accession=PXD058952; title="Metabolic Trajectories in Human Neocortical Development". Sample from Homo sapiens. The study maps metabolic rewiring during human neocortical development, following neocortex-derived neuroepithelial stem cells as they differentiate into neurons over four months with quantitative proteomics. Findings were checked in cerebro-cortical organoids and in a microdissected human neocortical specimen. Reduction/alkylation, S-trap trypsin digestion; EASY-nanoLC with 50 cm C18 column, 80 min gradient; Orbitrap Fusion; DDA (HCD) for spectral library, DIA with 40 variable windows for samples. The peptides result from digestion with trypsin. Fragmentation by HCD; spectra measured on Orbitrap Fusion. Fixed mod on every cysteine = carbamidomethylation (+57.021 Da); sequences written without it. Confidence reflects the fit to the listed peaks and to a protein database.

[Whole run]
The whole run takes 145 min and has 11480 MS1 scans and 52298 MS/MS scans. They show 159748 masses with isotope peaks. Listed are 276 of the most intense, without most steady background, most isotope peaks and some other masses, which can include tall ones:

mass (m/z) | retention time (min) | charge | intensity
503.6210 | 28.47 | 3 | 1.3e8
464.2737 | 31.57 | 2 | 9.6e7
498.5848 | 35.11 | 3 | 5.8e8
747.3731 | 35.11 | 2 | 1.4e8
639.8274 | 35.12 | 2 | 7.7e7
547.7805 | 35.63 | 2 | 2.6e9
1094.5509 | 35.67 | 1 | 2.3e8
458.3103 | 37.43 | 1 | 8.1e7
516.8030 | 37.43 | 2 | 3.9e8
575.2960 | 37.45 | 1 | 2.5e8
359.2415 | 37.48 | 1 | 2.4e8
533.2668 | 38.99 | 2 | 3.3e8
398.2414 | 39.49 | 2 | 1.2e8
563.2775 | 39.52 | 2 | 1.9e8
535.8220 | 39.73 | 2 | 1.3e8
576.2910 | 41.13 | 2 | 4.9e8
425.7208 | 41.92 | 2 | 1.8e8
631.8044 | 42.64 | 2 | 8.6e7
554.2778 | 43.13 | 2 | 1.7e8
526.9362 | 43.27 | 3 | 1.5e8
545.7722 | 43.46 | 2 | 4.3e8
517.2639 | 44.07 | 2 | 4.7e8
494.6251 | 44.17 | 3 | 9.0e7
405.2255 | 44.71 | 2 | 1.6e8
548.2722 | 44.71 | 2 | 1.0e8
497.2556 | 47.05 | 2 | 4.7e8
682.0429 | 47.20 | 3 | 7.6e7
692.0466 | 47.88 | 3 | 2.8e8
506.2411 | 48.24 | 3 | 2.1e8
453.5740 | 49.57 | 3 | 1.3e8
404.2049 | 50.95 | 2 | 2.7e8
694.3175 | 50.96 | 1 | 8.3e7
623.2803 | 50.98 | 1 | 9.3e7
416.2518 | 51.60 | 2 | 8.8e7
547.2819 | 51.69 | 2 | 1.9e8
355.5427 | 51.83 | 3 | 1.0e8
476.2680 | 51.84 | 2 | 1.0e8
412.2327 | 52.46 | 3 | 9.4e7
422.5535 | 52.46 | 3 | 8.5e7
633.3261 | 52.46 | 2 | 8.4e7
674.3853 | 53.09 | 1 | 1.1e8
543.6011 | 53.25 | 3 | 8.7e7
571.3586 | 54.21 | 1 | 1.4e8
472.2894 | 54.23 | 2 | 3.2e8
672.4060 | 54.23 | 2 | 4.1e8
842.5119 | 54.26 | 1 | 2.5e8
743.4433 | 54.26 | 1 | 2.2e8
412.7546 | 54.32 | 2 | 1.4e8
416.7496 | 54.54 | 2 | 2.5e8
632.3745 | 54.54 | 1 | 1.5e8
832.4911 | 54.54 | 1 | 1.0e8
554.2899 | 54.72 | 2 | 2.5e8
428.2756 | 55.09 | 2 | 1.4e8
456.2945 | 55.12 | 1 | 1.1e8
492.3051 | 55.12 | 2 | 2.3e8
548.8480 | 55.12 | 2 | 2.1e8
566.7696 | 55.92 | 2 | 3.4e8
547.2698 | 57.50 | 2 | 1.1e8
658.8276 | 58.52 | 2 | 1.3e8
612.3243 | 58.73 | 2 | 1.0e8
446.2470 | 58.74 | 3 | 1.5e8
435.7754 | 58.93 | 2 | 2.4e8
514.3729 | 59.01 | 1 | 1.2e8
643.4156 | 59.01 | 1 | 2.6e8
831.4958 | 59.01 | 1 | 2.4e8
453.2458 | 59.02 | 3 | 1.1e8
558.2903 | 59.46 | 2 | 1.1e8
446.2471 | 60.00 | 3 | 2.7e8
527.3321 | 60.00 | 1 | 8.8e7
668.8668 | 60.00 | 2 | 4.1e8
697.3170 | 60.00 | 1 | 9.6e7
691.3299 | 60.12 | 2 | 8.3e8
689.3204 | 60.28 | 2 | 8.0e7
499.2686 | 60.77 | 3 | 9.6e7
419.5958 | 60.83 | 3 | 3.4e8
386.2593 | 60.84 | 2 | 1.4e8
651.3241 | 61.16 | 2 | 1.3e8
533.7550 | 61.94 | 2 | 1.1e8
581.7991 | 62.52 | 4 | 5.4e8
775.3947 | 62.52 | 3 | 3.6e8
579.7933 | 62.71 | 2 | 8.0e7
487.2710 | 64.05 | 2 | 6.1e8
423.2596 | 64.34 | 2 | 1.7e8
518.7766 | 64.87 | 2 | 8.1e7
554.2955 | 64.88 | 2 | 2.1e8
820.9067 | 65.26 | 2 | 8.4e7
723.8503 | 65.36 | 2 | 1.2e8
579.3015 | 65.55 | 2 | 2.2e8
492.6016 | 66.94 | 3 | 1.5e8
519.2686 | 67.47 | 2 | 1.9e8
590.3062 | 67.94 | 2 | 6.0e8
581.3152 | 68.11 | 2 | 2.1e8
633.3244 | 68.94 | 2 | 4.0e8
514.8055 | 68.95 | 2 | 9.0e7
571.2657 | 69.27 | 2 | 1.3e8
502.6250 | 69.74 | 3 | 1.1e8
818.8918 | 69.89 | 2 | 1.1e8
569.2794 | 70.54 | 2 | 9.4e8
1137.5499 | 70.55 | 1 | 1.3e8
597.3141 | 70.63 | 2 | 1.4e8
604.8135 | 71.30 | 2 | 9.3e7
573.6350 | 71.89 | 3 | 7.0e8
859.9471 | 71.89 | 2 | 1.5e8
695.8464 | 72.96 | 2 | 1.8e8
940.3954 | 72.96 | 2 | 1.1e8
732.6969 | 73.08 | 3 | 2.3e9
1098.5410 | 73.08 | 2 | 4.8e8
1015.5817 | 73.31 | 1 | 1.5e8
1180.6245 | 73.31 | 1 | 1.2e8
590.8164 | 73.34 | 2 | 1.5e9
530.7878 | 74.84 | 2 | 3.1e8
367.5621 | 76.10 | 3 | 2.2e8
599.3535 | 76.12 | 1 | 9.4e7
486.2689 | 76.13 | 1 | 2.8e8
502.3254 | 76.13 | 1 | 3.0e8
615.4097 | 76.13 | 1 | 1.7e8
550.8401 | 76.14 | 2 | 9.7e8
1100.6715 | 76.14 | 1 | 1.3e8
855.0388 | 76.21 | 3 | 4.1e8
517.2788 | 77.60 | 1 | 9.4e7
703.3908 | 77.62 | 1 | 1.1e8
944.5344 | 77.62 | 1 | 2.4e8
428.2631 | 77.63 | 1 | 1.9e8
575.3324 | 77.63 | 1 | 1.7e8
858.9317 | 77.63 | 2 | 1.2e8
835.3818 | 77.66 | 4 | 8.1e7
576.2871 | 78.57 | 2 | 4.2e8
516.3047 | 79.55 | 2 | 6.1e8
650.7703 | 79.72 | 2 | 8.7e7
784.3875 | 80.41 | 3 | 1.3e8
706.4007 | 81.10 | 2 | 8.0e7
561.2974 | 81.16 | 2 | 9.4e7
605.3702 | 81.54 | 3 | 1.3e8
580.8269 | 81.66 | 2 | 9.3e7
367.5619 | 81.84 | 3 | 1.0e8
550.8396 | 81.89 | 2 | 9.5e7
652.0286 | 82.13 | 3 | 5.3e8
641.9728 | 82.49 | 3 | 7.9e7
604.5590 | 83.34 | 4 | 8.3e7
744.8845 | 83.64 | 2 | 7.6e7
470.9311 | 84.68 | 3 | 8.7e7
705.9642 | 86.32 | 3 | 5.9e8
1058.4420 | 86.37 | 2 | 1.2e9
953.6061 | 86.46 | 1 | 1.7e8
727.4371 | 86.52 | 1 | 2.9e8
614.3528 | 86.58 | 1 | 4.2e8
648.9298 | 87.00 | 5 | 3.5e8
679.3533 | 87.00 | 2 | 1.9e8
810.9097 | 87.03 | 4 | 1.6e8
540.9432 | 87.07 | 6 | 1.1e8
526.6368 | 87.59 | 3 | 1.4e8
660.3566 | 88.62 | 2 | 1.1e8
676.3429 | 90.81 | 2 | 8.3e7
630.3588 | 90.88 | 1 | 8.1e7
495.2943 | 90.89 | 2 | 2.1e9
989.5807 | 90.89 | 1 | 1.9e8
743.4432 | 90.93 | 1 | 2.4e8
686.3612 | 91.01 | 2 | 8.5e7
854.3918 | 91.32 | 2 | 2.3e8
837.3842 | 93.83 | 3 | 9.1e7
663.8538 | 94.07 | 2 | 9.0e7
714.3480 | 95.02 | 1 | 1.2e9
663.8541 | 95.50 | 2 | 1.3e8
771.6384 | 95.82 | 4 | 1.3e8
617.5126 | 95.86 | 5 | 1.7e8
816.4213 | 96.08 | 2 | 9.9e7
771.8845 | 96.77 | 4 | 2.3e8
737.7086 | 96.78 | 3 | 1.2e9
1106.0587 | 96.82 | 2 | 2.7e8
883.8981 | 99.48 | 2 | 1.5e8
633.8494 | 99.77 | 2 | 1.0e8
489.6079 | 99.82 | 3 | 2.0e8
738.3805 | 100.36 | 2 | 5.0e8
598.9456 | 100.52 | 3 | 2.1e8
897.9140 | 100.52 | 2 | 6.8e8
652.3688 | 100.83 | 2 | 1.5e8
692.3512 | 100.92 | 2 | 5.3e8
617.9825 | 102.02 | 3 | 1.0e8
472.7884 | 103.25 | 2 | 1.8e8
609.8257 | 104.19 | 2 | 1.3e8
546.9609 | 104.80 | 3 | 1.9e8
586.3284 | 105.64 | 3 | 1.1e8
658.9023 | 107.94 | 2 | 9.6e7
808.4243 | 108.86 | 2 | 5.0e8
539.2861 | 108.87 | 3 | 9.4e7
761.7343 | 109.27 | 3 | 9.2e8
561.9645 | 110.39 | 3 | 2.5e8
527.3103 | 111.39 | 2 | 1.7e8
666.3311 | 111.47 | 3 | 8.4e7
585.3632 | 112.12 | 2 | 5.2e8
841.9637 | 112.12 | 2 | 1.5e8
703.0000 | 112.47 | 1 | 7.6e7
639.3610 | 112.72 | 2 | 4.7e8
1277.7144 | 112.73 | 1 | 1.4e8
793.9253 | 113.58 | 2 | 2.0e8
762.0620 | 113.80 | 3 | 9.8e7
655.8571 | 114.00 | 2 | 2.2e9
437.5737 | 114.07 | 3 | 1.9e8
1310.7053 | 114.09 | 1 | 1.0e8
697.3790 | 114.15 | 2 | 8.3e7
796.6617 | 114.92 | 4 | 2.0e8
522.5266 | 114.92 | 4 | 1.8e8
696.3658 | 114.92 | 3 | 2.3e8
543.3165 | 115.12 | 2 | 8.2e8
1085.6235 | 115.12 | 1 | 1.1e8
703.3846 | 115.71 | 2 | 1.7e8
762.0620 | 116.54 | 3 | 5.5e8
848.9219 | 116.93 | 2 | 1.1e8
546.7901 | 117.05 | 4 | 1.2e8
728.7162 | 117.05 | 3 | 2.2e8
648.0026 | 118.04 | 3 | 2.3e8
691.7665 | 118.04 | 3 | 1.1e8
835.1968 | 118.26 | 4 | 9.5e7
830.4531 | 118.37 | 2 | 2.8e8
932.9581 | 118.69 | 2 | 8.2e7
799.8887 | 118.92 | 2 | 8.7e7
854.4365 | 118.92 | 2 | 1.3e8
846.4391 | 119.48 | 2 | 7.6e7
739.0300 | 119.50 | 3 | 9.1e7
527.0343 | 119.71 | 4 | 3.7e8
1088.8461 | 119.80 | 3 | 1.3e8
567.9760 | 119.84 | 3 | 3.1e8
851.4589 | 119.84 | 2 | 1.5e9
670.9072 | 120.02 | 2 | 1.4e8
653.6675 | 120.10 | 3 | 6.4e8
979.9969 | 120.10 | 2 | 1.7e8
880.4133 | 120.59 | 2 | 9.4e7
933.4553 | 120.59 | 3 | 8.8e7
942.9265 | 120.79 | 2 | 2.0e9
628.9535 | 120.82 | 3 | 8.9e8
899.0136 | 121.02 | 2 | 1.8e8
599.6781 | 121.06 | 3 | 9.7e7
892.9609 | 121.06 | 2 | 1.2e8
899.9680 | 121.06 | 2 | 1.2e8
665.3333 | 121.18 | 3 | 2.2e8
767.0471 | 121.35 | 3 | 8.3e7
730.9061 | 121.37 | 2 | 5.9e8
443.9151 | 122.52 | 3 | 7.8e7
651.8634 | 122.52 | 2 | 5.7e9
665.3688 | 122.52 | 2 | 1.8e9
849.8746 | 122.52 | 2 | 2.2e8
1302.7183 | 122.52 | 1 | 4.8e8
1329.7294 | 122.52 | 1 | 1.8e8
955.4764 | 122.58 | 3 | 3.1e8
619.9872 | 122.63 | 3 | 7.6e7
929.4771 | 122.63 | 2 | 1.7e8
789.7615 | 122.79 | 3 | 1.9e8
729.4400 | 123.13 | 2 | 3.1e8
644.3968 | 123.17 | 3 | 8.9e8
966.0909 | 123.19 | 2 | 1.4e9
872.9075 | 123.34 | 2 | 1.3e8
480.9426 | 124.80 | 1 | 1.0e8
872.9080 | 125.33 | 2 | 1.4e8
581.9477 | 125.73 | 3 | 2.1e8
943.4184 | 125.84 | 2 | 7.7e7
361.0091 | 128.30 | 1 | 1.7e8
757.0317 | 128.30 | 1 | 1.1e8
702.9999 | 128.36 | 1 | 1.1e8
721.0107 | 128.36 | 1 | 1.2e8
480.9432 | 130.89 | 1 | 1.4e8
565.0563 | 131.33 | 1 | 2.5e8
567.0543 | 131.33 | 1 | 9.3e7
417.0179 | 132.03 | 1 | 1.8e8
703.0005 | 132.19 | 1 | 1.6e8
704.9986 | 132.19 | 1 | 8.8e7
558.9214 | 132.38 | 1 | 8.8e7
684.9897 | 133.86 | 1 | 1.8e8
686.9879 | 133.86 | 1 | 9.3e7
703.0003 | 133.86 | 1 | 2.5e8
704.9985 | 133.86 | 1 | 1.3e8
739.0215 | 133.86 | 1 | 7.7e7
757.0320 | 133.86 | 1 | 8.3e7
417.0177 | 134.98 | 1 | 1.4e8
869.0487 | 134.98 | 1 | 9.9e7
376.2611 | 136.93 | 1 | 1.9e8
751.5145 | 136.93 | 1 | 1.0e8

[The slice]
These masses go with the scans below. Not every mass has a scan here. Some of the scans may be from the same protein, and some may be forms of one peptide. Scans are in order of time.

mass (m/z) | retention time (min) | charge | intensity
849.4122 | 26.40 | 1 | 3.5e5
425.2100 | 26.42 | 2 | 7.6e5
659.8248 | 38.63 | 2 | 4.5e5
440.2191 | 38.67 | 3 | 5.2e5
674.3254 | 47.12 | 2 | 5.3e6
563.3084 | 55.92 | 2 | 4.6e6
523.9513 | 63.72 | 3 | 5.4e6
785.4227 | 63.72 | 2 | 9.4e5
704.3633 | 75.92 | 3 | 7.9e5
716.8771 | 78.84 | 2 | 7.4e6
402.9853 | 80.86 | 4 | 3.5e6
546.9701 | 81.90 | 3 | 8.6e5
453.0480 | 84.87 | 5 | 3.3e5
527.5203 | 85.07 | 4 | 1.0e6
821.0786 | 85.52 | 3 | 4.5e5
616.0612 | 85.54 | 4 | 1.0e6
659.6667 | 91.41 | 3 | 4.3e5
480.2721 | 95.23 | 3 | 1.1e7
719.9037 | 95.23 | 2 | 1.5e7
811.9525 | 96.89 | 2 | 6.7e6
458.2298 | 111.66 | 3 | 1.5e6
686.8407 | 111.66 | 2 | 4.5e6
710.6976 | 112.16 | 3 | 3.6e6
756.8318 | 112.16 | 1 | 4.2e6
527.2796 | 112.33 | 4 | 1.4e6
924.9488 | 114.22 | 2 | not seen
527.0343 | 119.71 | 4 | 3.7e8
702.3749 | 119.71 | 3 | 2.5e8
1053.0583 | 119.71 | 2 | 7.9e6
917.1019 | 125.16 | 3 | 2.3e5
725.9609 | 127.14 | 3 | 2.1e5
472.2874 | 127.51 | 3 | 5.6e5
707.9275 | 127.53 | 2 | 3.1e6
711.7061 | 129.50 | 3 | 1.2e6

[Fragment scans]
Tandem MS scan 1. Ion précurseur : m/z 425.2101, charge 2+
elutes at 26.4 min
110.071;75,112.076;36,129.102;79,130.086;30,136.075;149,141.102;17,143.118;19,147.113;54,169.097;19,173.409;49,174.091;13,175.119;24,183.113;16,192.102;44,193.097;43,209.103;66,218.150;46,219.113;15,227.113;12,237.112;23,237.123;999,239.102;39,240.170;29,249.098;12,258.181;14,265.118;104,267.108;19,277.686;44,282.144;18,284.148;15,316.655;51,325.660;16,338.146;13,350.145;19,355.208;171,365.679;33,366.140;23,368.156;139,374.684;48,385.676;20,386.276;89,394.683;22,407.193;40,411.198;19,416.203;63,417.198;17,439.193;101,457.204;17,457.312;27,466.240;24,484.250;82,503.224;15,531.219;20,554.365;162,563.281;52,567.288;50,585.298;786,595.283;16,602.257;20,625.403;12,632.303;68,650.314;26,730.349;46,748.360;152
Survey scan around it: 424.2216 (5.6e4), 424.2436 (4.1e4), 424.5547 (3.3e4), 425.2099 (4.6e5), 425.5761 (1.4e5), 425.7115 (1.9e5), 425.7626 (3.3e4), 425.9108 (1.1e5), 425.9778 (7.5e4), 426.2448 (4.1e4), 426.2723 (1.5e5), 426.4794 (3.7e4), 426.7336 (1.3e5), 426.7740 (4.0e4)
Proposed peptides:
- TYTEHAK, probability 99%
What each peak is:
y1: 147.11
y2: 218.15
y3: 355.21
y4: 484.25
y5: 585.30
y6: 748.36
y6++: 374.68
b2: 265.12
y1-H2O: 129.10
y1-NH3: 130.09
y4-H2O: 466.24
y5-H2O: 567.29
y5-H2O++: 284.15
y6-H2O: 730.35
y6-H2O++: 365.68
a2: 237.12
prec-H2O++: 416.20
internal-HA: 209.10
internal-EH-H2O: 249.10
internal-EH: 267.11
internal-EHA: 338.15
internal-TEH-H2O: 350.15
internal-TEH: 368.16
internal-TEHA: 439.19
internal-YTEH: 531.22
H immonium: 110.07
Y immonium: 136.08

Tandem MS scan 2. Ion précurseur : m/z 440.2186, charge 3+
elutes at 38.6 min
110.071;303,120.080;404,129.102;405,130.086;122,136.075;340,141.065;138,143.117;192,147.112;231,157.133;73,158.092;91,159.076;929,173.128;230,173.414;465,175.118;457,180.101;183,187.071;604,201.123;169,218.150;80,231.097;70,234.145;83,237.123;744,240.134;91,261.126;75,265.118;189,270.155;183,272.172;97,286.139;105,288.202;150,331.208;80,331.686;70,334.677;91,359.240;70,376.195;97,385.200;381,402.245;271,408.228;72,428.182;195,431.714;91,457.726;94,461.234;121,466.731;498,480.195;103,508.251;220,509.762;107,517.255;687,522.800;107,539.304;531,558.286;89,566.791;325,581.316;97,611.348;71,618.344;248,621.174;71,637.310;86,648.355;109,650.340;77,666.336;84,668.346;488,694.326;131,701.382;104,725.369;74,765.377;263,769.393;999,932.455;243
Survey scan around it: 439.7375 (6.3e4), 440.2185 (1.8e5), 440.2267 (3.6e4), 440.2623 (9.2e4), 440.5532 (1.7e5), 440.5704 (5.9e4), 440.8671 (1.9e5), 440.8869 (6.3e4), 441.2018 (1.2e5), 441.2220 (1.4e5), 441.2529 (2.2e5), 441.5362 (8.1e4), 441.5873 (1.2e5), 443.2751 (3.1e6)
Proposed peptides:
- DAVTYTEHAK[Formyl]R, probability 90%
What each peak is:
y1: 175.12
y2: 331.21
y3: 402.25
y4: 539.30
y4++: 270.16
y5: 668.35
y5++: 334.68
y6: 769.39
y6++: 385.20
y7: 932.46
y7++: 466.73
y8++: 517.26
y9++: 566.79
b2: 187.07
b3: 286.14
y1-NH3: 158.09
y5-H2O: 650.34
y6-H2O++: 376.20
y7-H2O++: 457.73
y8-H2O++: 508.25
a2: 159.08
internal-VT-CO: 173.13
internal-VT: 201.12
internal-TE: 231.10
internal-TY-CO: 237.12
internal-TY: 265.12
H immonium: 110.07
Y immonium: 136.08

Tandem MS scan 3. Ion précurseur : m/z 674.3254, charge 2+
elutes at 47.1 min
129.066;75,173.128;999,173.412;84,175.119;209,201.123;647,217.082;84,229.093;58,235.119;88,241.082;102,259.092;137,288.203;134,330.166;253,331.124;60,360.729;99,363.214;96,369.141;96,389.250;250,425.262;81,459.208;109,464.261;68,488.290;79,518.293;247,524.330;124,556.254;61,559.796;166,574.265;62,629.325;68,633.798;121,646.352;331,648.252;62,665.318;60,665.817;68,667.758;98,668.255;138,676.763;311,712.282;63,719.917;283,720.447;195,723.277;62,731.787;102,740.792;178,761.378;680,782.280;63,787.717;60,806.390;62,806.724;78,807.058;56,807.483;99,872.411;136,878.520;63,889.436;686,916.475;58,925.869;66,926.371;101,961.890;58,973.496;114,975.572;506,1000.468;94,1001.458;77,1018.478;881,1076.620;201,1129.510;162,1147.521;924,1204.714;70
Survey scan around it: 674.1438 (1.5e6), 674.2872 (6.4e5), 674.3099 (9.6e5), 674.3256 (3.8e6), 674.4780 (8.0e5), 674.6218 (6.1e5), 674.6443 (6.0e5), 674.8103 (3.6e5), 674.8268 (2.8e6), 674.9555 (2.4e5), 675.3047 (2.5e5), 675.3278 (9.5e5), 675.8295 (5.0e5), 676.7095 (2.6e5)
Proposed peptides:
- SLEEQDQETLR, probability 99%
What each peak is:
y1: 175.12
y2: 288.20
y3: 389.25
y4: 518.29
y5: 646.35
y6: 761.38
y7: 889.44
y8: 1018.48
y9: 1147.52
y9++: 574.27
b2: 201.12
b3: 330.17
b4: 459.21
y5-NH3: 629.33
y7-NH3: 872.41
y8-H2O: 1000.47
y8-NH3: 1001.46
y9-H2O: 1129.51
a2: 173.13
prec-H2O++: 665.32
internal-EE-H2O: 241.08
internal-EE: 259.09
prec-H2O++ 13C: 665.82

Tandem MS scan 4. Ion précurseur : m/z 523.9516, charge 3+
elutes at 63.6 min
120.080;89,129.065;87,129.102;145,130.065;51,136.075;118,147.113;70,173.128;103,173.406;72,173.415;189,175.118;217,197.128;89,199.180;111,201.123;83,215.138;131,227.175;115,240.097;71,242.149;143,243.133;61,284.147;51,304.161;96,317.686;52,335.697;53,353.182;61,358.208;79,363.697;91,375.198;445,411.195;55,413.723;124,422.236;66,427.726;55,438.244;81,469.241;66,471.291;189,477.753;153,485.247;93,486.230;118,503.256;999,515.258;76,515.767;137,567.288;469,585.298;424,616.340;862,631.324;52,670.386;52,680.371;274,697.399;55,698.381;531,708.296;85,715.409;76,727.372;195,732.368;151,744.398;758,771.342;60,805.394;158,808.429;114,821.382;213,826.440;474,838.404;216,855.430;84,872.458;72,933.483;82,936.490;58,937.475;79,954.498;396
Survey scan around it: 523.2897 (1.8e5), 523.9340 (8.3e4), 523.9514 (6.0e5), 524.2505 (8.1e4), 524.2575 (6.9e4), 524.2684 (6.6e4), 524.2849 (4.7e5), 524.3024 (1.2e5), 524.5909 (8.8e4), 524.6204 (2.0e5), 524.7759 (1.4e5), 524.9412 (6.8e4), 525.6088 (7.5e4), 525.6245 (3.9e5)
Proposed peptides:
- EGRLELQQLQAER, probability 99%
What each peak is:
y1: 175.12
y2: 304.16
y3: 375.20
y4: 503.26
y5: 616.34
y6: 744.40
y7: 872.46
b5: 585.30
b6: 698.38
b7: 826.44
b7++: 413.72
b8: 954.50
b8++: 477.75
y4-H2O: 485.25
y4-NH3: 486.23
y6-NH3: 727.37
y6-H2O++: 363.70
y7-NH3: 855.43
y7-H2O++: 427.73
b4-H2O: 438.24
b5-H2O: 567.29
b5-H2O++: 284.15
b6-H2O: 680.37
b7-H2O: 808.43
b8-H2O: 936.49
b8-NH3: 937.48
b8-NH3++: 469.24
a6: 670.39
internal-LE-CO: 215.14
internal-LQ: 242.15
internal-LE: 243.13

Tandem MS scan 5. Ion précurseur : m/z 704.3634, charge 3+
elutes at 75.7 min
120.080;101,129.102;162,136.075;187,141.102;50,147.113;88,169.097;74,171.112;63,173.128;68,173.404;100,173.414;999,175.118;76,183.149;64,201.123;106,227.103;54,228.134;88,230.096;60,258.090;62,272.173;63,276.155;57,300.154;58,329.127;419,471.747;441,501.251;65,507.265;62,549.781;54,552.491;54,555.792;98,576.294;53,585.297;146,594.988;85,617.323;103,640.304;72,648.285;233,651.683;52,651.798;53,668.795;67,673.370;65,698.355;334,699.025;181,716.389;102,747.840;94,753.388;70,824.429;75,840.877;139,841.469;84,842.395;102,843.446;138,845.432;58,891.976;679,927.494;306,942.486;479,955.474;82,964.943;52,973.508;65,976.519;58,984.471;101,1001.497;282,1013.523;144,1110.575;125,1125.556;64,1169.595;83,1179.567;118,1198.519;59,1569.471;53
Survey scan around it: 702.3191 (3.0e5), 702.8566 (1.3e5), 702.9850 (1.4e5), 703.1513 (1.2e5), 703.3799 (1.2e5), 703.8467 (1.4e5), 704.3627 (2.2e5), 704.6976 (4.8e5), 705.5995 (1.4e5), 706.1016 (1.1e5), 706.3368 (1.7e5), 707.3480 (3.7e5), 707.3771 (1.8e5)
Proposed peptides:
- CPAPPRGPPAPAPEVEELAR, probability 99%
What each peak is:
y1: 175.12
y5: 617.32
y6: 716.39
y7: 845.43
y8: 942.49
y8++: 471.75
y9: 1013.52
y9++: 507.27
y10: 1110.58
y10++: 555.79
y16++: 843.45
y17++: 891.98
y17+++: 594.99
y18++: 927.49
b2: 258.09
b3: 329.13
b10: 1001.50
b10++: 501.25
b11++: 549.78
b12: 1169.60
b12++: 585.30
b10-NH3: 984.47
b12-H2O++: 576.29
a2: 230.10
internal-PA-CO: 141.10
internal-PA: 169.10
internal-PE: 227.10

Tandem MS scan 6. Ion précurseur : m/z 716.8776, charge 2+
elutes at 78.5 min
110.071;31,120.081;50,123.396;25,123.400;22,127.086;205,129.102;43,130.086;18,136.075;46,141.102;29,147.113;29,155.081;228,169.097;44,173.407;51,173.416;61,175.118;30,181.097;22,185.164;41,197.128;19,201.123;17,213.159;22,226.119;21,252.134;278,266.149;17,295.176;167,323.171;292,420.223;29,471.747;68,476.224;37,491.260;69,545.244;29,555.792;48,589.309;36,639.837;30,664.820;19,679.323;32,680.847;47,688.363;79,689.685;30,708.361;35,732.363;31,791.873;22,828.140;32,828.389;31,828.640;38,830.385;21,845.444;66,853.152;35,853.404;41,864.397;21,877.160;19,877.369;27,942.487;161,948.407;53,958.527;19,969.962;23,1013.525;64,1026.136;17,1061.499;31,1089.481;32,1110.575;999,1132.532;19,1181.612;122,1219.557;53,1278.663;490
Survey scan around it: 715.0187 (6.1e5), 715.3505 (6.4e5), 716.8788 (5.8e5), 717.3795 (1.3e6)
Against scan 5, this peptide measures about 678.33 Da lighter. Shared peaks include scan 5's y1, y8, y8++, y9, y10 and y10++. Moved by the same mass: that scan's b10 to 323.17 (b4 here), b12 to 491.26 (b6 here).
Proposed peptides:
- GPPAPAPEVEELAR, probability 99%
What each peak is:
y1: 175.12
y8: 942.49
y8++: 471.75
y9: 1013.53
y10: 1110.58
y10++: 555.79
y11: 1181.61
y12: 1278.66
y12++: 639.84
y13++: 688.36
b2: 155.08
b3: 252.13
b4: 323.17
b5: 420.22
b6: 491.26
a2: 127.09
a4: 295.18
prec-NH3++: 708.36
internal-PA-CO: 141.10
internal-PA: 169.10
internal-PPA: 266.15

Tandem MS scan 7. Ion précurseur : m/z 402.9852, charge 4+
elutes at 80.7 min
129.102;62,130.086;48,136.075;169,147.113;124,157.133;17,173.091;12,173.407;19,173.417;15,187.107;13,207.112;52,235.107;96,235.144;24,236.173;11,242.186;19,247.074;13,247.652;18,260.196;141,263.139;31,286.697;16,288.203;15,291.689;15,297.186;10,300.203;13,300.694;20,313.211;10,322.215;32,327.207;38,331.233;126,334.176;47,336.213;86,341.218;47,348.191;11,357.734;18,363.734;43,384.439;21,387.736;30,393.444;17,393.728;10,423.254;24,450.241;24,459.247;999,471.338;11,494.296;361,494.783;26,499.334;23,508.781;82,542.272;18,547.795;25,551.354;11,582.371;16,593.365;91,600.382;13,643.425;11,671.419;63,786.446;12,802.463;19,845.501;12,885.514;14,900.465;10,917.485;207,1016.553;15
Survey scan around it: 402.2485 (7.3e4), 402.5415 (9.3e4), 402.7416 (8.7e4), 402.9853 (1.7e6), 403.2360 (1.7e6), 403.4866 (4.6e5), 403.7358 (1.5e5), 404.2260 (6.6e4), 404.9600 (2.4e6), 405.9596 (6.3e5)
Proposed peptides:
- RK[Methyl]TVTAMDVVYALK, probability 65%
- R[Methyl]KTVTAMDVVYALK, probability 20%
The fragments leave the site open.
What each peak is, taking the likeliest candidate:
y1: 147.11
y2: 260.20
y3: 331.23
y4: 494.30
y4++: 247.65
y5: 593.37
y5++: 297.19
b4: 499.33
b5: 600.38
b5++: 300.69
b6: 671.42
b6++: 336.21
b7: 802.46
b8: 917.49
b8++: 459.25
b9: 1016.55
b9++: 508.78
y1-H2O: 129.10
y1-NH3: 130.09
y2-H2O: 242.19
b5-H2O: 582.37
b5-H2O++: 291.69
b6-H2O++: 327.21
b8-NH3: 900.47
b8-H2O++: 450.24
a4: 471.34
a6: 643.43
internal-TA: 173.09
internal-YA-CO: 207.11
internal-YA: 235.11
internal-VY-CO: 235.14
internal-MD: 247.07
internal-VY: 263.14
internal-VYA: 334.18
internal-YAL: 348.19
Y immonium: 136.08

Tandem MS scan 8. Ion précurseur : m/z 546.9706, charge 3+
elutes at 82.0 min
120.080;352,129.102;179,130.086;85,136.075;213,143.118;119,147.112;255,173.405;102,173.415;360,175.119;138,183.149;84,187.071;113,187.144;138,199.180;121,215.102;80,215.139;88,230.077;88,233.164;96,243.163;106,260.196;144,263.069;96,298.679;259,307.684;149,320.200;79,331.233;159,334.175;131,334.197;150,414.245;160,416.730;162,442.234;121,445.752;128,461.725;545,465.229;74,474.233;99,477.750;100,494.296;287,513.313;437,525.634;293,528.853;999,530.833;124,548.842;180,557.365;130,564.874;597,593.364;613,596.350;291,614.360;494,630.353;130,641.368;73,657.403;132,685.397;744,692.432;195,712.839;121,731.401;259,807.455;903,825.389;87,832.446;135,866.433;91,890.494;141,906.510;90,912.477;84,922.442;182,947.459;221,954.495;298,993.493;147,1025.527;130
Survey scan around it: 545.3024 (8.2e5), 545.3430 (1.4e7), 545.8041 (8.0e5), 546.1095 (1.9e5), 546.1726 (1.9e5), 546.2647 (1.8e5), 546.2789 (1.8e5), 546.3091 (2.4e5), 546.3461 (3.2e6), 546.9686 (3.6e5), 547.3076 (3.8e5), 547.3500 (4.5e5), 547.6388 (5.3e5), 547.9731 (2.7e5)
Proposed peptides:
- RK[Formyl]TVTAM[Oxidation]DVVYALK, probability 85%
What each peak is:
y1: 147.11
y2: 260.20
y3: 331.23
y4: 494.30
y5: 593.36
y6: 692.43
y7: 807.46
y8: 954.50
y8++: 477.75
y9: 1025.53
b3: 414.25
b4: 513.31
b5: 614.36
b5++: 307.68
b6: 685.40
b8: 947.46
b8++: 474.23
y1-H2O: 129.10
y1-NH3: 130.09
y8-CH4SO: 890.49
y8-CH4SO++: 445.75
b5-H2O: 596.35
b5-H2O++: 298.68
b6-H2O++: 334.20
b8-H2O++: 465.23
a6: 657.40
prec-CH4SO+++: 525.63
internal-DV: 215.10
internal-M[Oxidation]D: 263.07
internal-VYA: 334.18
Y immonium: 136.08

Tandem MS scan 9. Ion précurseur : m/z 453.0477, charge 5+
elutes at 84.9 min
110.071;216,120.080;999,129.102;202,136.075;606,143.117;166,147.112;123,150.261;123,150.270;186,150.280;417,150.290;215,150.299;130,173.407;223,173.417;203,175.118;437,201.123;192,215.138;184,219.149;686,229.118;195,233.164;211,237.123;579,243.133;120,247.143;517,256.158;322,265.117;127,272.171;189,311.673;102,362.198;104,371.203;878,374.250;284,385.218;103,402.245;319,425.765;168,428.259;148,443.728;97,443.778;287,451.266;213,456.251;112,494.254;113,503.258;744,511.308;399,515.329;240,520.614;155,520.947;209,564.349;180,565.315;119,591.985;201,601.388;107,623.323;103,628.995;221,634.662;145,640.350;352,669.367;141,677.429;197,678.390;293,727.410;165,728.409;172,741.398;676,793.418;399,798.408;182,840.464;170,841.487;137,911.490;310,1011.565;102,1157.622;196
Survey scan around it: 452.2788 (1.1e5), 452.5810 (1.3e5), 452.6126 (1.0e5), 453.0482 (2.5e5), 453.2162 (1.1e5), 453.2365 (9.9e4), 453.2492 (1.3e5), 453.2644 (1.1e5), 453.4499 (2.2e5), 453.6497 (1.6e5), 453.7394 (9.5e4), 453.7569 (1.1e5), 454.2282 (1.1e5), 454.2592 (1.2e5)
Proposed peptides:
- VFLENVIRDAVTYTEHAKR, probability 99%
What each peak is:
y1: 175.12
y3: 374.25
y4: 511.31
y4++: 256.16
y5: 640.35
y6: 741.40
y6++: 371.20
y8++: 503.26
y13+++: 520.61
y16+++: 634.66
b2: 247.14
b10: 1157.62
y5-NH3: 623.32
y5-H2O++: 311.67
y6-H2O++: 362.20
y7-H2O++: 443.73
y8-H2O++: 494.25
a2: 219.15
internal-VT: 201.12
internal-LE-CO: 215.14
internal-TY-CO: 237.12
internal-LE: 243.13
internal-TY: 265.12
internal-IRD: 385.22
H immonium: 110.07
F immonium: 120.08
Y immonium: 136.08
y13+++ 13C: 520.95
Probably mixed in: IRGETLGIIGLGR (3+, m/z 452.28): y4 402.25, b4 456.25, y5 515.33, b7 727.41

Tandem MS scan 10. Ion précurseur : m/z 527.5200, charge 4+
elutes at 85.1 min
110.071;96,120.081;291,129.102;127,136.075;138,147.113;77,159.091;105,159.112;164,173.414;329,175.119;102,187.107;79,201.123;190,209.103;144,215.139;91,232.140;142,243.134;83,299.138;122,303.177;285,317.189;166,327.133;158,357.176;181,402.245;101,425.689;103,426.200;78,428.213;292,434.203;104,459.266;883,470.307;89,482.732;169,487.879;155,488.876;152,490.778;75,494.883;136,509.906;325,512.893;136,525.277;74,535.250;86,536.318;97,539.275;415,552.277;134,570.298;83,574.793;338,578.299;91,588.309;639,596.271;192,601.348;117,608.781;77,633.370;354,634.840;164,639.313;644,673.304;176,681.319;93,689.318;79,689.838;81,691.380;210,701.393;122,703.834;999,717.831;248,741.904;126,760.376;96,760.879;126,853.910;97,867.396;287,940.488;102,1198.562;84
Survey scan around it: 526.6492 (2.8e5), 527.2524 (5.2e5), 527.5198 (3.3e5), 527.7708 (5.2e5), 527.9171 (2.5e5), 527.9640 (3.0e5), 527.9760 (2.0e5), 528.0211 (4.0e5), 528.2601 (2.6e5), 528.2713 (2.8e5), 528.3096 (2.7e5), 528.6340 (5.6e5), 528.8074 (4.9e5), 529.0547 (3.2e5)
Proposed peptides:
- HAAEVARDNLAEELEGVAGR, probability 99%
What each peak is:
y1: 175.12
y2: 232.14
y3: 303.18
y4: 402.25
y5: 459.27
y6: 588.31
y7: 701.39
b2: 209.10
b9++: 482.73
b10++: 539.28
b11++: 574.79
b12++: 639.31
b13++: 703.83
b14++: 760.38
y6-H2O: 570.30
internal-EL-CO: 215.14
internal-EL: 243.13
internal-EGVA: 357.18
internal-NLAE: 428.21
H immonium: 110.07
b14++ 13C: 760.88

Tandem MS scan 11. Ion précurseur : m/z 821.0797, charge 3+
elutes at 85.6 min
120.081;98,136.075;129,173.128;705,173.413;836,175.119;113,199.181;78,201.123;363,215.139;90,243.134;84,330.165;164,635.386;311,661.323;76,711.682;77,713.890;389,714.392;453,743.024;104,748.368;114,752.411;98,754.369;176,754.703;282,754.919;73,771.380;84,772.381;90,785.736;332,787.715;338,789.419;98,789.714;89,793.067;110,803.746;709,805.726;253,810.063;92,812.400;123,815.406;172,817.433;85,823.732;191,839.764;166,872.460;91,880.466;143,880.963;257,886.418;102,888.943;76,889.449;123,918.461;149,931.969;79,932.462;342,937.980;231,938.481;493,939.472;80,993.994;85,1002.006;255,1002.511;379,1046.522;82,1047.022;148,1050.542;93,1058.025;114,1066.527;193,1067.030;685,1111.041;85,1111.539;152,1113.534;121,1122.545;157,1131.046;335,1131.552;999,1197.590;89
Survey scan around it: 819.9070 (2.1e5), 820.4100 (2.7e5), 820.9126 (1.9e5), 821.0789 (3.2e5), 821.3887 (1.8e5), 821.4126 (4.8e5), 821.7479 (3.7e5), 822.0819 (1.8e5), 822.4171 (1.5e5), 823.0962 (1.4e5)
Against scan 3, this peptide measures about 1113.58 Da heavier. Recurring here: scan 3's b2, b3 and y1. Shifted by that mass, divided by the ion's charge: scan 3's y9++ to 1131.05 (y18++ here).
Proposed peptides:
- SLEEQDQETLRTLEKETQQR, probability 90%
What each peak is:
y1: 175.12
y5: 661.32
y6: 789.42
y7: 918.46
y14++: 880.47
y15++: 937.98
y16++: 1002.01
y17++: 1066.53
y18++: 1131.05
y18+++: 754.37
b2: 201.12
b3: 330.17
b13++: 772.38
y17-NH3++: 1058.03
y18-NH3++: 1122.55
a2: 173.13
prec-NH3+++: 815.41
y18+++ 13C: 754.70
y14++ 13C: 880.96
y15++ 13C: 938.48
y16++ 13C: 1002.51

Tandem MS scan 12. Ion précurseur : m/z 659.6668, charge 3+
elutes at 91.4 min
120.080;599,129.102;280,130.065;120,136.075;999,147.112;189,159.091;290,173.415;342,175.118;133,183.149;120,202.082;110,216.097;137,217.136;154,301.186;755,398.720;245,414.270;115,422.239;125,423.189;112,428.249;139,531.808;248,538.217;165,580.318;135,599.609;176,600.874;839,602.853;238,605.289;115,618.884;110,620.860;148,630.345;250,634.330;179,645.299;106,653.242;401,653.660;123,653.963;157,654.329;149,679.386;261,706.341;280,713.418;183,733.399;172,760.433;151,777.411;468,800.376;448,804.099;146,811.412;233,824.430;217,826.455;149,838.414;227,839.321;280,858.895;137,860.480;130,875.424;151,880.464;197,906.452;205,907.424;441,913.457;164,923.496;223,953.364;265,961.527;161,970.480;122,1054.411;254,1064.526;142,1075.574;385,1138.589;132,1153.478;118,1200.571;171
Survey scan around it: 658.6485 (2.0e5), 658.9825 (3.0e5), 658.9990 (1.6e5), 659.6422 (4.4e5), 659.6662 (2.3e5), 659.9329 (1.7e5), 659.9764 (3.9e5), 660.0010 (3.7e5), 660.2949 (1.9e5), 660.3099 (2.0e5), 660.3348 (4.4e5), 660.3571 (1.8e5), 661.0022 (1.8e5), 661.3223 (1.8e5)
Proposed peptides:
- KDLEEAGGLGTEFSELPGK, probability 99%
What each peak is:
y1: 147.11
y3: 301.19
y4: 414.27
y6: 630.35
y7: 777.41
y8: 906.45
y10: 1064.53
b8: 800.38
b9: 913.46
b10: 970.48
b12: 1200.57
y1-H2O: 129.10
b18-NH3++: 907.42
prec-H2O+++: 653.66
F immonium: 120.08

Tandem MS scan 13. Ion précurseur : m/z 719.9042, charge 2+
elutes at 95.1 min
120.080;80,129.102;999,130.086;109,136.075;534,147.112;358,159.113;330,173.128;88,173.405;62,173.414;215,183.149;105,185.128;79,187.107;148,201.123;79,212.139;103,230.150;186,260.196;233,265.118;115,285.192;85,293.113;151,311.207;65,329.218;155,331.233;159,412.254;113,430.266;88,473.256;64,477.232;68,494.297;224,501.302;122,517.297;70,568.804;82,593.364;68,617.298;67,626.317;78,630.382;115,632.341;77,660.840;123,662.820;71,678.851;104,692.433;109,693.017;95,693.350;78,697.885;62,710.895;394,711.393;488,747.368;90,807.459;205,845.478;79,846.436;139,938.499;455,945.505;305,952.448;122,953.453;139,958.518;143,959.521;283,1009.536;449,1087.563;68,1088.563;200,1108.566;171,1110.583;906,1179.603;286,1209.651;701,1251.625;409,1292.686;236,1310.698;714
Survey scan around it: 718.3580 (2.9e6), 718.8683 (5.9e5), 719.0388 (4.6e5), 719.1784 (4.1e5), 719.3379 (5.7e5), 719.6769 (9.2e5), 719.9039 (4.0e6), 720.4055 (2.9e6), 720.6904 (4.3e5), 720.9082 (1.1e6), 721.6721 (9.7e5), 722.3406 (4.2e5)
Against scan 8, this peptide measures about 200.10 Da lighter. Shared peaks include that scan's y1, y2, y3, y4, y5, y6 and y7. Shifted by that mass: scan 8's b8 to 747.37 (b7 here).
Proposed peptides:
- KTVTAMDVVYALK, probability 99%
What each peak is:
y1: 147.11
y2: 260.20
y3: 331.23
y4: 494.30
y5: 593.36
y6: 692.43
y7: 807.46
y8: 938.50
y9: 1009.54
y10: 1110.58
y11: 1209.65
y12: 1310.70
b2: 230.15
b3: 329.22
b4: 430.27
b5: 501.30
b6: 632.34
b7: 747.37
b8: 846.44
b9: 945.51
b9++: 473.26
b10: 1108.57
b11: 1179.60
b12: 1292.69
y1-H2O: 129.10
y1-NH3: 130.09
b2-H2O: 212.14
b3-H2O: 311.21
b4-H2O: 412.25
prec-H2O++: 710.90
prec-NH3++: 711.39
internal-TV-CO: 173.13
internal-AL: 185.13
internal-TV: 201.12
internal-DVVY: 477.23
Y immonium: 136.08

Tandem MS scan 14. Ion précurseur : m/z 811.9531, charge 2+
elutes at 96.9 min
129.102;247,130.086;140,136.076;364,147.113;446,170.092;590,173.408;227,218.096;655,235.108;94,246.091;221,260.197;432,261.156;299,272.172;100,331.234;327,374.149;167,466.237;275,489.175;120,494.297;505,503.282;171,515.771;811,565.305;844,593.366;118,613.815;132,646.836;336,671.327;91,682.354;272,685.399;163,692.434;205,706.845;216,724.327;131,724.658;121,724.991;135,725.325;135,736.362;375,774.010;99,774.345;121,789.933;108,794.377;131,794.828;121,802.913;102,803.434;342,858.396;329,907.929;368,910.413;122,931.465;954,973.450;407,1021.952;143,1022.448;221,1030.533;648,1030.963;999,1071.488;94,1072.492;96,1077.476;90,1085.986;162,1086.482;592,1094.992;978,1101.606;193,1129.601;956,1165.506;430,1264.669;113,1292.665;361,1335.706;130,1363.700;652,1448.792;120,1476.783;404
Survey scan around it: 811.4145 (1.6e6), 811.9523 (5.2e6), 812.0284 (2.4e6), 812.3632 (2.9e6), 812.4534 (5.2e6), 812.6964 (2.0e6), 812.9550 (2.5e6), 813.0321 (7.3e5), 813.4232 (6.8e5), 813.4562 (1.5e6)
Proposed peptides:
- RK[Formyl]TVTAMDVVYALK, probability 45%
- [Formyl]-RKTVTAMDVVYALK, probability 20%
- RKTVT[Formyl]AMDVVYALK, probability 5%
- RKT[Formyl]VTAMDVVYALK, probability 5%
The fragments leave the site open.
What each peak is, taking the likeliest candidate:
y1: 147.11
y2: 260.20
y3: 331.23
y4: 494.30
y5: 593.37
y6: 692.43
b6: 685.40
b8: 931.47
b8++: 466.24
b9: 1030.53
b9++: 515.77
b10: 1129.60
b10++: 565.31
b11: 1292.67
b11++: 646.84
b12: 1363.70
b12++: 682.35
b13: 1476.78
y1-H2O: 129.10
y1-NH3: 130.09
y13-H2O: 1448.79
a10: 1101.61
a11: 1264.67
a12: 1335.71
prec-NH3++: 803.43
internal-YA: 235.11
Y immonium: 136.08

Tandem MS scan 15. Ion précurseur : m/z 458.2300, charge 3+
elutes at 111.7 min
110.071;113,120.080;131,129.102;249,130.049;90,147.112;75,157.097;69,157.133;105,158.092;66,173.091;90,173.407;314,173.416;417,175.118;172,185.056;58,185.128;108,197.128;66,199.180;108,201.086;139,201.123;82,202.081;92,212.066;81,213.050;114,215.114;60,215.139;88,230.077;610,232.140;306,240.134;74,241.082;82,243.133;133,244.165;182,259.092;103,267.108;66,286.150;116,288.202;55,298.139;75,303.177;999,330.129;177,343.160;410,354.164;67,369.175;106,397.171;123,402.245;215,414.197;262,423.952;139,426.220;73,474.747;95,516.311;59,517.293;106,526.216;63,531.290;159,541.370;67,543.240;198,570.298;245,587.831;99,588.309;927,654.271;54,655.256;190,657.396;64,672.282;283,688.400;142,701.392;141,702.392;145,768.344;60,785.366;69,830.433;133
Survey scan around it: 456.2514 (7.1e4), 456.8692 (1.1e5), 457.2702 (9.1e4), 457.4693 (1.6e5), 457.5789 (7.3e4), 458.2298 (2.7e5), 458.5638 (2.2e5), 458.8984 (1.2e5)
Compared with scan 10, the neutral mass is about 734.38 Da lighter. The peaks in common include scan 10's y1, y2, y3, y4, y6 and y7.
Proposed peptides:
- DNLAEELEGVAGR, probability 98%
What each peak is:
y1: 175.12
y2: 232.14
y3: 303.18
y4: 402.25
y6: 588.31
y7: 701.39
y8: 830.43
b2: 230.08
b3: 343.16
b4: 414.20
b5: 543.24
b6: 672.28
b7: 785.37
y1-NH3: 158.09
y2-NH3: 215.11
y3-NH3: 286.15
y6-H2O: 570.30
b2-H2O: 212.07
b2-NH3: 213.05
b4-NH3: 397.17
b5-NH3: 526.22
b6-H2O: 654.27
b6-NH3: 655.26
b7-NH3: 768.34
a2: 202.08
internal-GV-CO: 129.10
internal-GV: 157.10
internal-LA-CO: 157.13
internal-AE-CO: 173.09
internal-LA: 185.13
internal-AE: 201.09
internal-EL-CO: 215.14
internal-EE-H2O: 241.08
internal-EL: 243.13
internal-EE: 259.09
internal-AEE: 330.13

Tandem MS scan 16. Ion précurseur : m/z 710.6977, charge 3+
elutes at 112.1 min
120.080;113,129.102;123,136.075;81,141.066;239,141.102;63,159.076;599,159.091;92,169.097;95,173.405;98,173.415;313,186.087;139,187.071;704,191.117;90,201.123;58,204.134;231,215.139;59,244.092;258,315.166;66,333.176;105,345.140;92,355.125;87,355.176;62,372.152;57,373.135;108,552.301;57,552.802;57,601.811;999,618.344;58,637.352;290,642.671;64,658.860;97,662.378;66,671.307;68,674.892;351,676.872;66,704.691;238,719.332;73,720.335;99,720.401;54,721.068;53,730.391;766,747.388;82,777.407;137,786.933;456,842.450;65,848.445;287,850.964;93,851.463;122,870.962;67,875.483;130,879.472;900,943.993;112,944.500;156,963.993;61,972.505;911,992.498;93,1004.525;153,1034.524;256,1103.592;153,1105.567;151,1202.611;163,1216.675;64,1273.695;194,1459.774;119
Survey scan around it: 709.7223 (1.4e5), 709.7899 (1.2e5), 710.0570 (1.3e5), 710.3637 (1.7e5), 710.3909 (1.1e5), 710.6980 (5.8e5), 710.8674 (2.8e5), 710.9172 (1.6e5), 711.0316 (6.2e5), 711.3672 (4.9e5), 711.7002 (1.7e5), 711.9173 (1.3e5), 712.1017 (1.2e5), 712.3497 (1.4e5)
Proposed peptides:
- GEGEGQIWGLVEKETAIEGK, probability 99%
What each peak is:
y2: 204.13
y3: 333.18
y6: 618.34
y7: 747.39
y8: 875.48
y9: 1004.53
y10: 1103.59
y10++: 552.30
y11: 1216.68
y12: 1273.70
y12++: 637.35
y13: 1459.77
y13++: 730.39
y14++: 786.93
y15++: 850.96
y16++: 879.47
y17++: 943.99
y18++: 972.51
b2: 187.07
b3: 244.09
b4: 373.14
y1-H2O: 129.10
y3-H2O: 315.17
y15-NH3++: 842.45
y16-NH3++: 870.96
b4-H2O: 355.13
a2: 159.08
a4: 345.14
prec-H2O+++: 704.69
internal-GQ: 186.09
internal-GEGQ: 372.15
W immonium: 159.09
y10++ 13C: 552.80
y15++ 13C: 851.46
y17++ 13C: 944.50

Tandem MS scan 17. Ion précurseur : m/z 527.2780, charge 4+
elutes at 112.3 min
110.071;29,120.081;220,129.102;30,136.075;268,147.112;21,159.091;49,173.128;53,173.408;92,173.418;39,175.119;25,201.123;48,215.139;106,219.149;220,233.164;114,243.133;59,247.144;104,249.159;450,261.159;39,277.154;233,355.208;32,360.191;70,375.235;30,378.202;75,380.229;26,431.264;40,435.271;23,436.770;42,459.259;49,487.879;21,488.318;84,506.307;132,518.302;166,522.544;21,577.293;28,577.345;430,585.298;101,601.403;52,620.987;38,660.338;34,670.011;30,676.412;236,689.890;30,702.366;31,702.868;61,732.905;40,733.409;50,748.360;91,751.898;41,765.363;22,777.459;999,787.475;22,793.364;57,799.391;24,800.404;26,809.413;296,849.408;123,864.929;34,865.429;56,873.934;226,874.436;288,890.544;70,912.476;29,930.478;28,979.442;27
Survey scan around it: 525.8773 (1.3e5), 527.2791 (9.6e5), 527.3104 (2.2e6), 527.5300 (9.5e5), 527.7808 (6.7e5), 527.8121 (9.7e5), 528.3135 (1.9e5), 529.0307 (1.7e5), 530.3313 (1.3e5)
Relative to scan 1, this peptide measures about 1256.68 Da heavier. Shared peaks include that scan's y1, y3, y5 and y6.
Proposed peptides:
- VFLEN[Deamidated]VIRDAVTYTEHAK, probability 98%
What each peak is:
y1: 147.11
y3: 355.21
y5: 585.30
y6: 748.36
y7: 849.41
y12++: 702.37
y13++: 751.90
y14++: 809.41
y15++: 873.93
y16++: 930.48
b2: 247.14
y1-H2O: 129.10
y2-NH3: 201.12
y14-H2O++: 800.40
y15-H2O++: 864.93
y15-NH3++: 865.43
a2: 219.15
H immonium: 110.07
F immonium: 120.08
Y immonium: 136.08
y15++ 13C: 874.44

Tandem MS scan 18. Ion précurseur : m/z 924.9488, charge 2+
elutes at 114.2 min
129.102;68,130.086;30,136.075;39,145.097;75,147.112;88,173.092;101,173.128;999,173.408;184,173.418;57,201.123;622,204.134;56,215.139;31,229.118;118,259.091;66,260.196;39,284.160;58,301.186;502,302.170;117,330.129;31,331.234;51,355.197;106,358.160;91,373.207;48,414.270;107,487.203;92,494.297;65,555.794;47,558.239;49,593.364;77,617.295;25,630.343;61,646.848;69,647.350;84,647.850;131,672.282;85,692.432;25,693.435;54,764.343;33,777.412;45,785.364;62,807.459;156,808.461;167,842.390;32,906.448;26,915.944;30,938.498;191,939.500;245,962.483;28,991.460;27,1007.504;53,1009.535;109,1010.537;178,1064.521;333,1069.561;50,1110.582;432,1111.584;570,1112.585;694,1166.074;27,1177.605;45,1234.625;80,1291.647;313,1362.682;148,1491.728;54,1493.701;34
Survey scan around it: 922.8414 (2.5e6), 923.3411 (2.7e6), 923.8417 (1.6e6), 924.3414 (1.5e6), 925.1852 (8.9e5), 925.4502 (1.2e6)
Against scan 12, this peptide measures about 128.10 Da lighter. Shared peaks include scan 12's y1, y3, y4, y6, y7, y8 and y10. Moved by the same mass: that scan's b8 to 672.28 (b7 here), b9 to 785.36 (b8 here), b10 to 842.39 (b9 here).
Proposed peptides:
- DLEEAGGLGTEFSELPGK, probability 99%
What each peak is:
y1: 147.11
y2: 204.13
y3: 301.19
y4: 414.27
y6: 630.34
y7: 777.41
y8: 906.45
y9: 1007.50
y10: 1064.52
y11: 1177.61
y12: 1234.63
y13: 1291.65
y14: 1362.68
y15: 1491.73
b2: 229.12
b3: 358.16
b4: 487.20
b5: 558.24
b7: 672.28
b8: 785.36
b9: 842.39
y1-H2O: 129.10
y1-NH3: 130.09
y3-NH3: 284.16
a2: 201.12
prec-H2O++: 915.94
internal-EEA: 330.13

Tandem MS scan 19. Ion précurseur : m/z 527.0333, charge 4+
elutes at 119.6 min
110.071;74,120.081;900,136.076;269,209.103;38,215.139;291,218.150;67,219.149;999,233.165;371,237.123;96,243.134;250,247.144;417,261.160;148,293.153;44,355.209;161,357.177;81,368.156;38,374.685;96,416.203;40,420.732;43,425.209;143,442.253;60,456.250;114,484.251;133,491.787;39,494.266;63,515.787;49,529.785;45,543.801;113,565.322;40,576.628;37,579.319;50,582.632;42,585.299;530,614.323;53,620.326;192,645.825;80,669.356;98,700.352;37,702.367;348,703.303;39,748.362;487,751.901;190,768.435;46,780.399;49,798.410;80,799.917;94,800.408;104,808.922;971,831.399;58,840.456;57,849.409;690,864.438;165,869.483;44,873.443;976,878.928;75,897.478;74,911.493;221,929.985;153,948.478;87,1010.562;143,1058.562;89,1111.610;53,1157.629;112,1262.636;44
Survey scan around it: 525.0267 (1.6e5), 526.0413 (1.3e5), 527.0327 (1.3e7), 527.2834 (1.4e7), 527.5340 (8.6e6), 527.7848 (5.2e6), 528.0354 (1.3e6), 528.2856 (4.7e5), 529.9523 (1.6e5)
Relative to scan 17, this peptide measures about 0.98 Da lighter. Shared peaks include that scan's b2, y3, y5, y6, y7, y12++ and y13++. Shifted by that mass, divided by the ion's charge: that scan's y14++ to 808.92, y15++ to 873.44, y16++ to 929.99.
Proposed peptides:
- VFLENVIRDAVTYTEHAK, probability 99%
What each peak is:
y2: 218.15
y3: 355.21
y4: 484.25
y5: 585.30
y5++: 293.15
y6: 748.36
y6++: 374.69
y7: 849.41
y7++: 425.21
y8: 948.48
y11++: 645.83
y12++: 702.37
y13++: 751.90
y14++: 808.92
y15++: 873.44
y15+++: 582.63
y16++: 929.99
y16+++: 620.33
y17+++: 669.36
b2: 247.14
b9++: 543.80
b10: 1157.63
b10++: 579.32
y7-H2O: 831.40
y7-H2O++: 416.20
y14-H2O++: 799.92
y14-NH3++: 800.41
y15-H2O++: 864.44
a2: 219.15
internal-HA: 209.10
internal-LE-CO: 215.14
internal-FL-CO: 233.17
internal-LE: 243.13
internal-FL: 261.16
internal-LEN: 357.18
internal-TEH: 368.16
H immonium: 110.07
F immonium: 120.08
Y immonium: 136.08

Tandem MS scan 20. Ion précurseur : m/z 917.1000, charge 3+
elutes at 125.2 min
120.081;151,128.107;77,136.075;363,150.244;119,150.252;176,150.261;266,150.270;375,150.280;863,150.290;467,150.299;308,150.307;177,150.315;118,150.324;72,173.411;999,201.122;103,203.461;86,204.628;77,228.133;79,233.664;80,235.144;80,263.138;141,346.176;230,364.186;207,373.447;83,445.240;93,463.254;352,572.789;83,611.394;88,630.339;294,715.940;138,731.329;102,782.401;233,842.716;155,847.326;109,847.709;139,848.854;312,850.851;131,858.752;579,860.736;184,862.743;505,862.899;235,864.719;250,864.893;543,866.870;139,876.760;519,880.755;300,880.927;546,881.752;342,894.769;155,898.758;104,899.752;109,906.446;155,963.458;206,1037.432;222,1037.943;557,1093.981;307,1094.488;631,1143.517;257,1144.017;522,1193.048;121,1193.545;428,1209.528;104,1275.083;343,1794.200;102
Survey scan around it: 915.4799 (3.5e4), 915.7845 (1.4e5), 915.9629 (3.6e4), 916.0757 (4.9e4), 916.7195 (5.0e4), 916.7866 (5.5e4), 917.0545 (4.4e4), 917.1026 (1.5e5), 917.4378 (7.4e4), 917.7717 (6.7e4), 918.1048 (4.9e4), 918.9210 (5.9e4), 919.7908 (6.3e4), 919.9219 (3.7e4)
Proposed peptides: no confident match

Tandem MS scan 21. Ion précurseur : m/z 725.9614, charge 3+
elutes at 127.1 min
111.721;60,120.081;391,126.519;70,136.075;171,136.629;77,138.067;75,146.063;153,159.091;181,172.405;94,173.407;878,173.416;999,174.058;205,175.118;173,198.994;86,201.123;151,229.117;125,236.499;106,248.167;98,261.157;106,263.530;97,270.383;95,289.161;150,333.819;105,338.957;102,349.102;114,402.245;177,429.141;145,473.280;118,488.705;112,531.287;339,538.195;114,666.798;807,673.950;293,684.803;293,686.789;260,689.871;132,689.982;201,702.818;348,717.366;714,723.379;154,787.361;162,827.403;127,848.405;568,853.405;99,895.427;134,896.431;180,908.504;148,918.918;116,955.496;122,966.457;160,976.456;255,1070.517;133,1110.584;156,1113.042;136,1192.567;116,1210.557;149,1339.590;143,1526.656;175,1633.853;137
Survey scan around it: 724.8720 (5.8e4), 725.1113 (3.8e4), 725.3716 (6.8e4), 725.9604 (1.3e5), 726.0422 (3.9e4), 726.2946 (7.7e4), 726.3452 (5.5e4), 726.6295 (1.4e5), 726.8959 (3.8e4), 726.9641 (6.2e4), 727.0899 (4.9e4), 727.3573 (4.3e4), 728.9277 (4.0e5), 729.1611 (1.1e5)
Proposed peptides:
- [Acetyl]-MEGCMGEESFQMWELNR, probability 99%
What each peak is:
y1: 175.12
y2: 289.16
y3: 402.25
y4: 531.29
y5: 717.37
y6: 848.41
y7: 976.46
y9: 1210.56
b1: 174.06
a1: 146.06
F immonium: 120.08
W immonium: 159.09

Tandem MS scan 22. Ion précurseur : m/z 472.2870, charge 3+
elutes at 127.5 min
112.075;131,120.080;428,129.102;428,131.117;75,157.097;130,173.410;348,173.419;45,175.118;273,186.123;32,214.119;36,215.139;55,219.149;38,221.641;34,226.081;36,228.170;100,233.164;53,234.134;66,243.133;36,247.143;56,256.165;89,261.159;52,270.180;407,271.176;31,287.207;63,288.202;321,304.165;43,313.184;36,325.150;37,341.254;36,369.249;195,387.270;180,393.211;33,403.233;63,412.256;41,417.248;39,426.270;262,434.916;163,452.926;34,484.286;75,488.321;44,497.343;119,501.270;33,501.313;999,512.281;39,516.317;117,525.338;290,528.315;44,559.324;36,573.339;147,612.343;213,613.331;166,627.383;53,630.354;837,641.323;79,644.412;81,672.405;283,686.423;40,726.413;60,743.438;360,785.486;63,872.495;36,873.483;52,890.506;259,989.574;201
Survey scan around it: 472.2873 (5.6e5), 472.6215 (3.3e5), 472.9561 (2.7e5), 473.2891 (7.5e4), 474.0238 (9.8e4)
Proposed peptides:
- GVLK[Formyl]VFLENVIR, probability 90%
What each peak is:
y1: 175.12
y2: 288.20
y3: 387.27
y4: 501.31
y5: 630.35
y6: 743.44
y7: 890.51
y8: 989.57
y9++: 573.34
b2: 157.10
b3: 270.18
b4: 426.27
b5: 525.34
b6: 672.41
b7: 785.49
y2-NH3: 271.18
y4-NH3: 484.29
y5-H2O: 612.34
y5-NH3: 613.33
y6-NH3: 726.41
y7-H2O: 872.50
y7-NH3: 873.48
a2: 129.10
a5: 497.34
a6: 644.41
internal-NV-CO: 186.12
internal-NV: 214.12
internal-LE-CO: 215.14
internal-VF-CO: 219.15
internal-K[Formyl]V-CO: 228.17
internal-FL-CO: 233.16
internal-LE: 243.13
internal-VF: 247.14
internal-K[Formyl]V: 256.17
internal-FL: 261.16
internal-VLK[Formyl]: 369.25
internal-K[Formyl]VF: 403.23
internal-LK[Formyl]VF: 516.32
F immonium: 120.08

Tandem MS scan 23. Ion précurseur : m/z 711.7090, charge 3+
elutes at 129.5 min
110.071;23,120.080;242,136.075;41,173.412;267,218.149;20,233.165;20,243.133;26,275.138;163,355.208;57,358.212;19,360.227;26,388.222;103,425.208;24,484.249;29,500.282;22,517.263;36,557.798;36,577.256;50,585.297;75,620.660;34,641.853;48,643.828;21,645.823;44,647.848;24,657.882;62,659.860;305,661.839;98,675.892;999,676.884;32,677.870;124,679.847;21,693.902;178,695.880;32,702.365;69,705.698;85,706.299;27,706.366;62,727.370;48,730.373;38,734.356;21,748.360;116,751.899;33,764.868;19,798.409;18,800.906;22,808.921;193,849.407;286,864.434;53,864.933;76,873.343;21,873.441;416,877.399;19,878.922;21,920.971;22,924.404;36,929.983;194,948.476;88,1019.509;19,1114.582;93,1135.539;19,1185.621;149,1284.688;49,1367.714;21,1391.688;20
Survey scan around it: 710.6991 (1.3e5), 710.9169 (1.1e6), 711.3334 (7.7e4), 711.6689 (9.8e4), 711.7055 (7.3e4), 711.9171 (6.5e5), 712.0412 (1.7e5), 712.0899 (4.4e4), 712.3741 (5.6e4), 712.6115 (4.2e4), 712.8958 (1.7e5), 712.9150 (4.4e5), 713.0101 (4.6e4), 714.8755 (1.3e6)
Compared with scan 19, this peptide measures about 28.00 Da heavier. Shared peaks include that scan's y7++, y8, y11++, y12++, y13++, y14++, y15++ and y16++. Moved by the same mass, divided by the ion's charge: scan 19's b2 to 275.14, b9++ to 557.80, b10 to 1185.62.
Proposed peptides:
- [Formyl]-VFLENVIRDAVTYTEHAK, probability 85%
What each peak is:
y2: 218.15
y3: 355.21
y4: 484.25
y5: 585.30
y6: 748.36
y7: 849.41
y7++: 425.21
y8: 948.48
y9: 1019.51
y11++: 645.82
y12++: 702.37
y13++: 751.90
y14++: 808.92
y15++: 873.44
y16++: 929.98
b2: 275.14
b3: 388.22
b4: 517.26
b6: 730.37
b8++: 500.28
b9: 1114.58
b9++: 557.80
b10: 1185.62
b11: 1284.69
y15-H2O++: 864.43
y15-NH3++: 864.93
y16-H2O++: 920.97
b12-H2O: 1367.71
a3: 360.23
prec-H2O+++: 705.70
internal-LE: 243.13
H immonium: 110.07
F immonium: 120.08
Y immonium: 136.08

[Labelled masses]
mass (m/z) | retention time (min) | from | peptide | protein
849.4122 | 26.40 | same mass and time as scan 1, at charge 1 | TYTEHAK | H4C1
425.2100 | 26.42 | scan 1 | TYTEHAK | H4C1
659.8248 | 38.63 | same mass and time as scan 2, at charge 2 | DAVTYTEHAK[Formyl]R | H4C1
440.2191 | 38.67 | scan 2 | DAVTYTEHAK[Formyl]R | H4C1
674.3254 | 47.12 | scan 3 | SLEEQDQETLR | NES
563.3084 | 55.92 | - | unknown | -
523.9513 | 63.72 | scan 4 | EGRLELQQLQAER | NES
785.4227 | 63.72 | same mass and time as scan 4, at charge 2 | EGRLELQQLQAER | NES
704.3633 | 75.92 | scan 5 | CPAPPRGPPAPAPEVEELAR | NES
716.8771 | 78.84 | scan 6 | GPPAPAPEVEELAR | NES
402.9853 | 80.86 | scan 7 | RK[Methyl]TVTAMDVVYALK (site uncertain) | H4C1
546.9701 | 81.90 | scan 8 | RK[Formyl]TVTAM[Oxidation]DVVYALK | H4C1
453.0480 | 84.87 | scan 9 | VFLENVIRDAVTYTEHAKR | H4C1
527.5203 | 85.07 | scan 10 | HAAEVARDNLAEELEGVAGR | NES
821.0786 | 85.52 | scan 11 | SLEEQDQETLRTLEKETQQR | NES
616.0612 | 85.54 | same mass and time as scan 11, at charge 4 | SLEEQDQETLRTLEKETQQR | NES
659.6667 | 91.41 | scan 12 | KDLEEAGGLGTEFSELPGK | NES
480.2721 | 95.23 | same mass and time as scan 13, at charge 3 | KTVTAMDVVYALK | H4C1
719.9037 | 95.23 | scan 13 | KTVTAMDVVYALK | H4C1
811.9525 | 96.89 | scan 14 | RK[Formyl]TVTAMDVVYALK (only a guess) | H4C1, if the peptide is right
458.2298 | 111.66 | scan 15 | DNLAEELEGVAGR | NES
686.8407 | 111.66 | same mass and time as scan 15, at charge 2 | DNLAEELEGVAGR | NES
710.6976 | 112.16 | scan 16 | GEGEGQIWGLVEKETAIEGK | NES
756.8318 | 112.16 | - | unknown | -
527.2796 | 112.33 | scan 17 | VFLEN[Deamidated]VIRDAVTYTEHAK | H4C1
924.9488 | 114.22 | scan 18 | DLEEAGGLGTEFSELPGK | NES
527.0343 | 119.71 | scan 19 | VFLENVIRDAVTYTEHAK | H4C1
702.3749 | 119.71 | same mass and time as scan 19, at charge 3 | VFLENVIRDAVTYTEHAK | H4C1
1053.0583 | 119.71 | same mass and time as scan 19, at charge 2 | VFLENVIRDAVTYTEHAK | H4C1
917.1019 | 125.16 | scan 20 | unknown | -
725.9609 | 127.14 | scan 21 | [Acetyl]-MEGCMGEESFQMWELNR | NES
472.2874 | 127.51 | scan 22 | GVLK[Formyl]VFLENVIR | H4C1
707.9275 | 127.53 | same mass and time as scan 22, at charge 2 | GVLK[Formyl]VFLENVIR | H4C1
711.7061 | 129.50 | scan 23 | [Formyl]-VFLENVIRDAVTYTEHAK | H4C1

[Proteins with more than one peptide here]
- Scans 1, 2, 7, 8, 9, 13, 17, 19, 22 and 23: 7 peptides of Histone H4 (H4C1, P62805). These scans cover residues 57-92 of its 103 residues. Scan 14 may belong here too.
- Scans 3, 4, 5, 6, 10, 11, 12, 15, 16, 18 and 21: 11 peptides of Nestin (NES, P48681). These scans cover residues 1-17, 75-94, 161-180, 220-232, 495-514, 746-765 and 1142-1160 of its 1621 residues.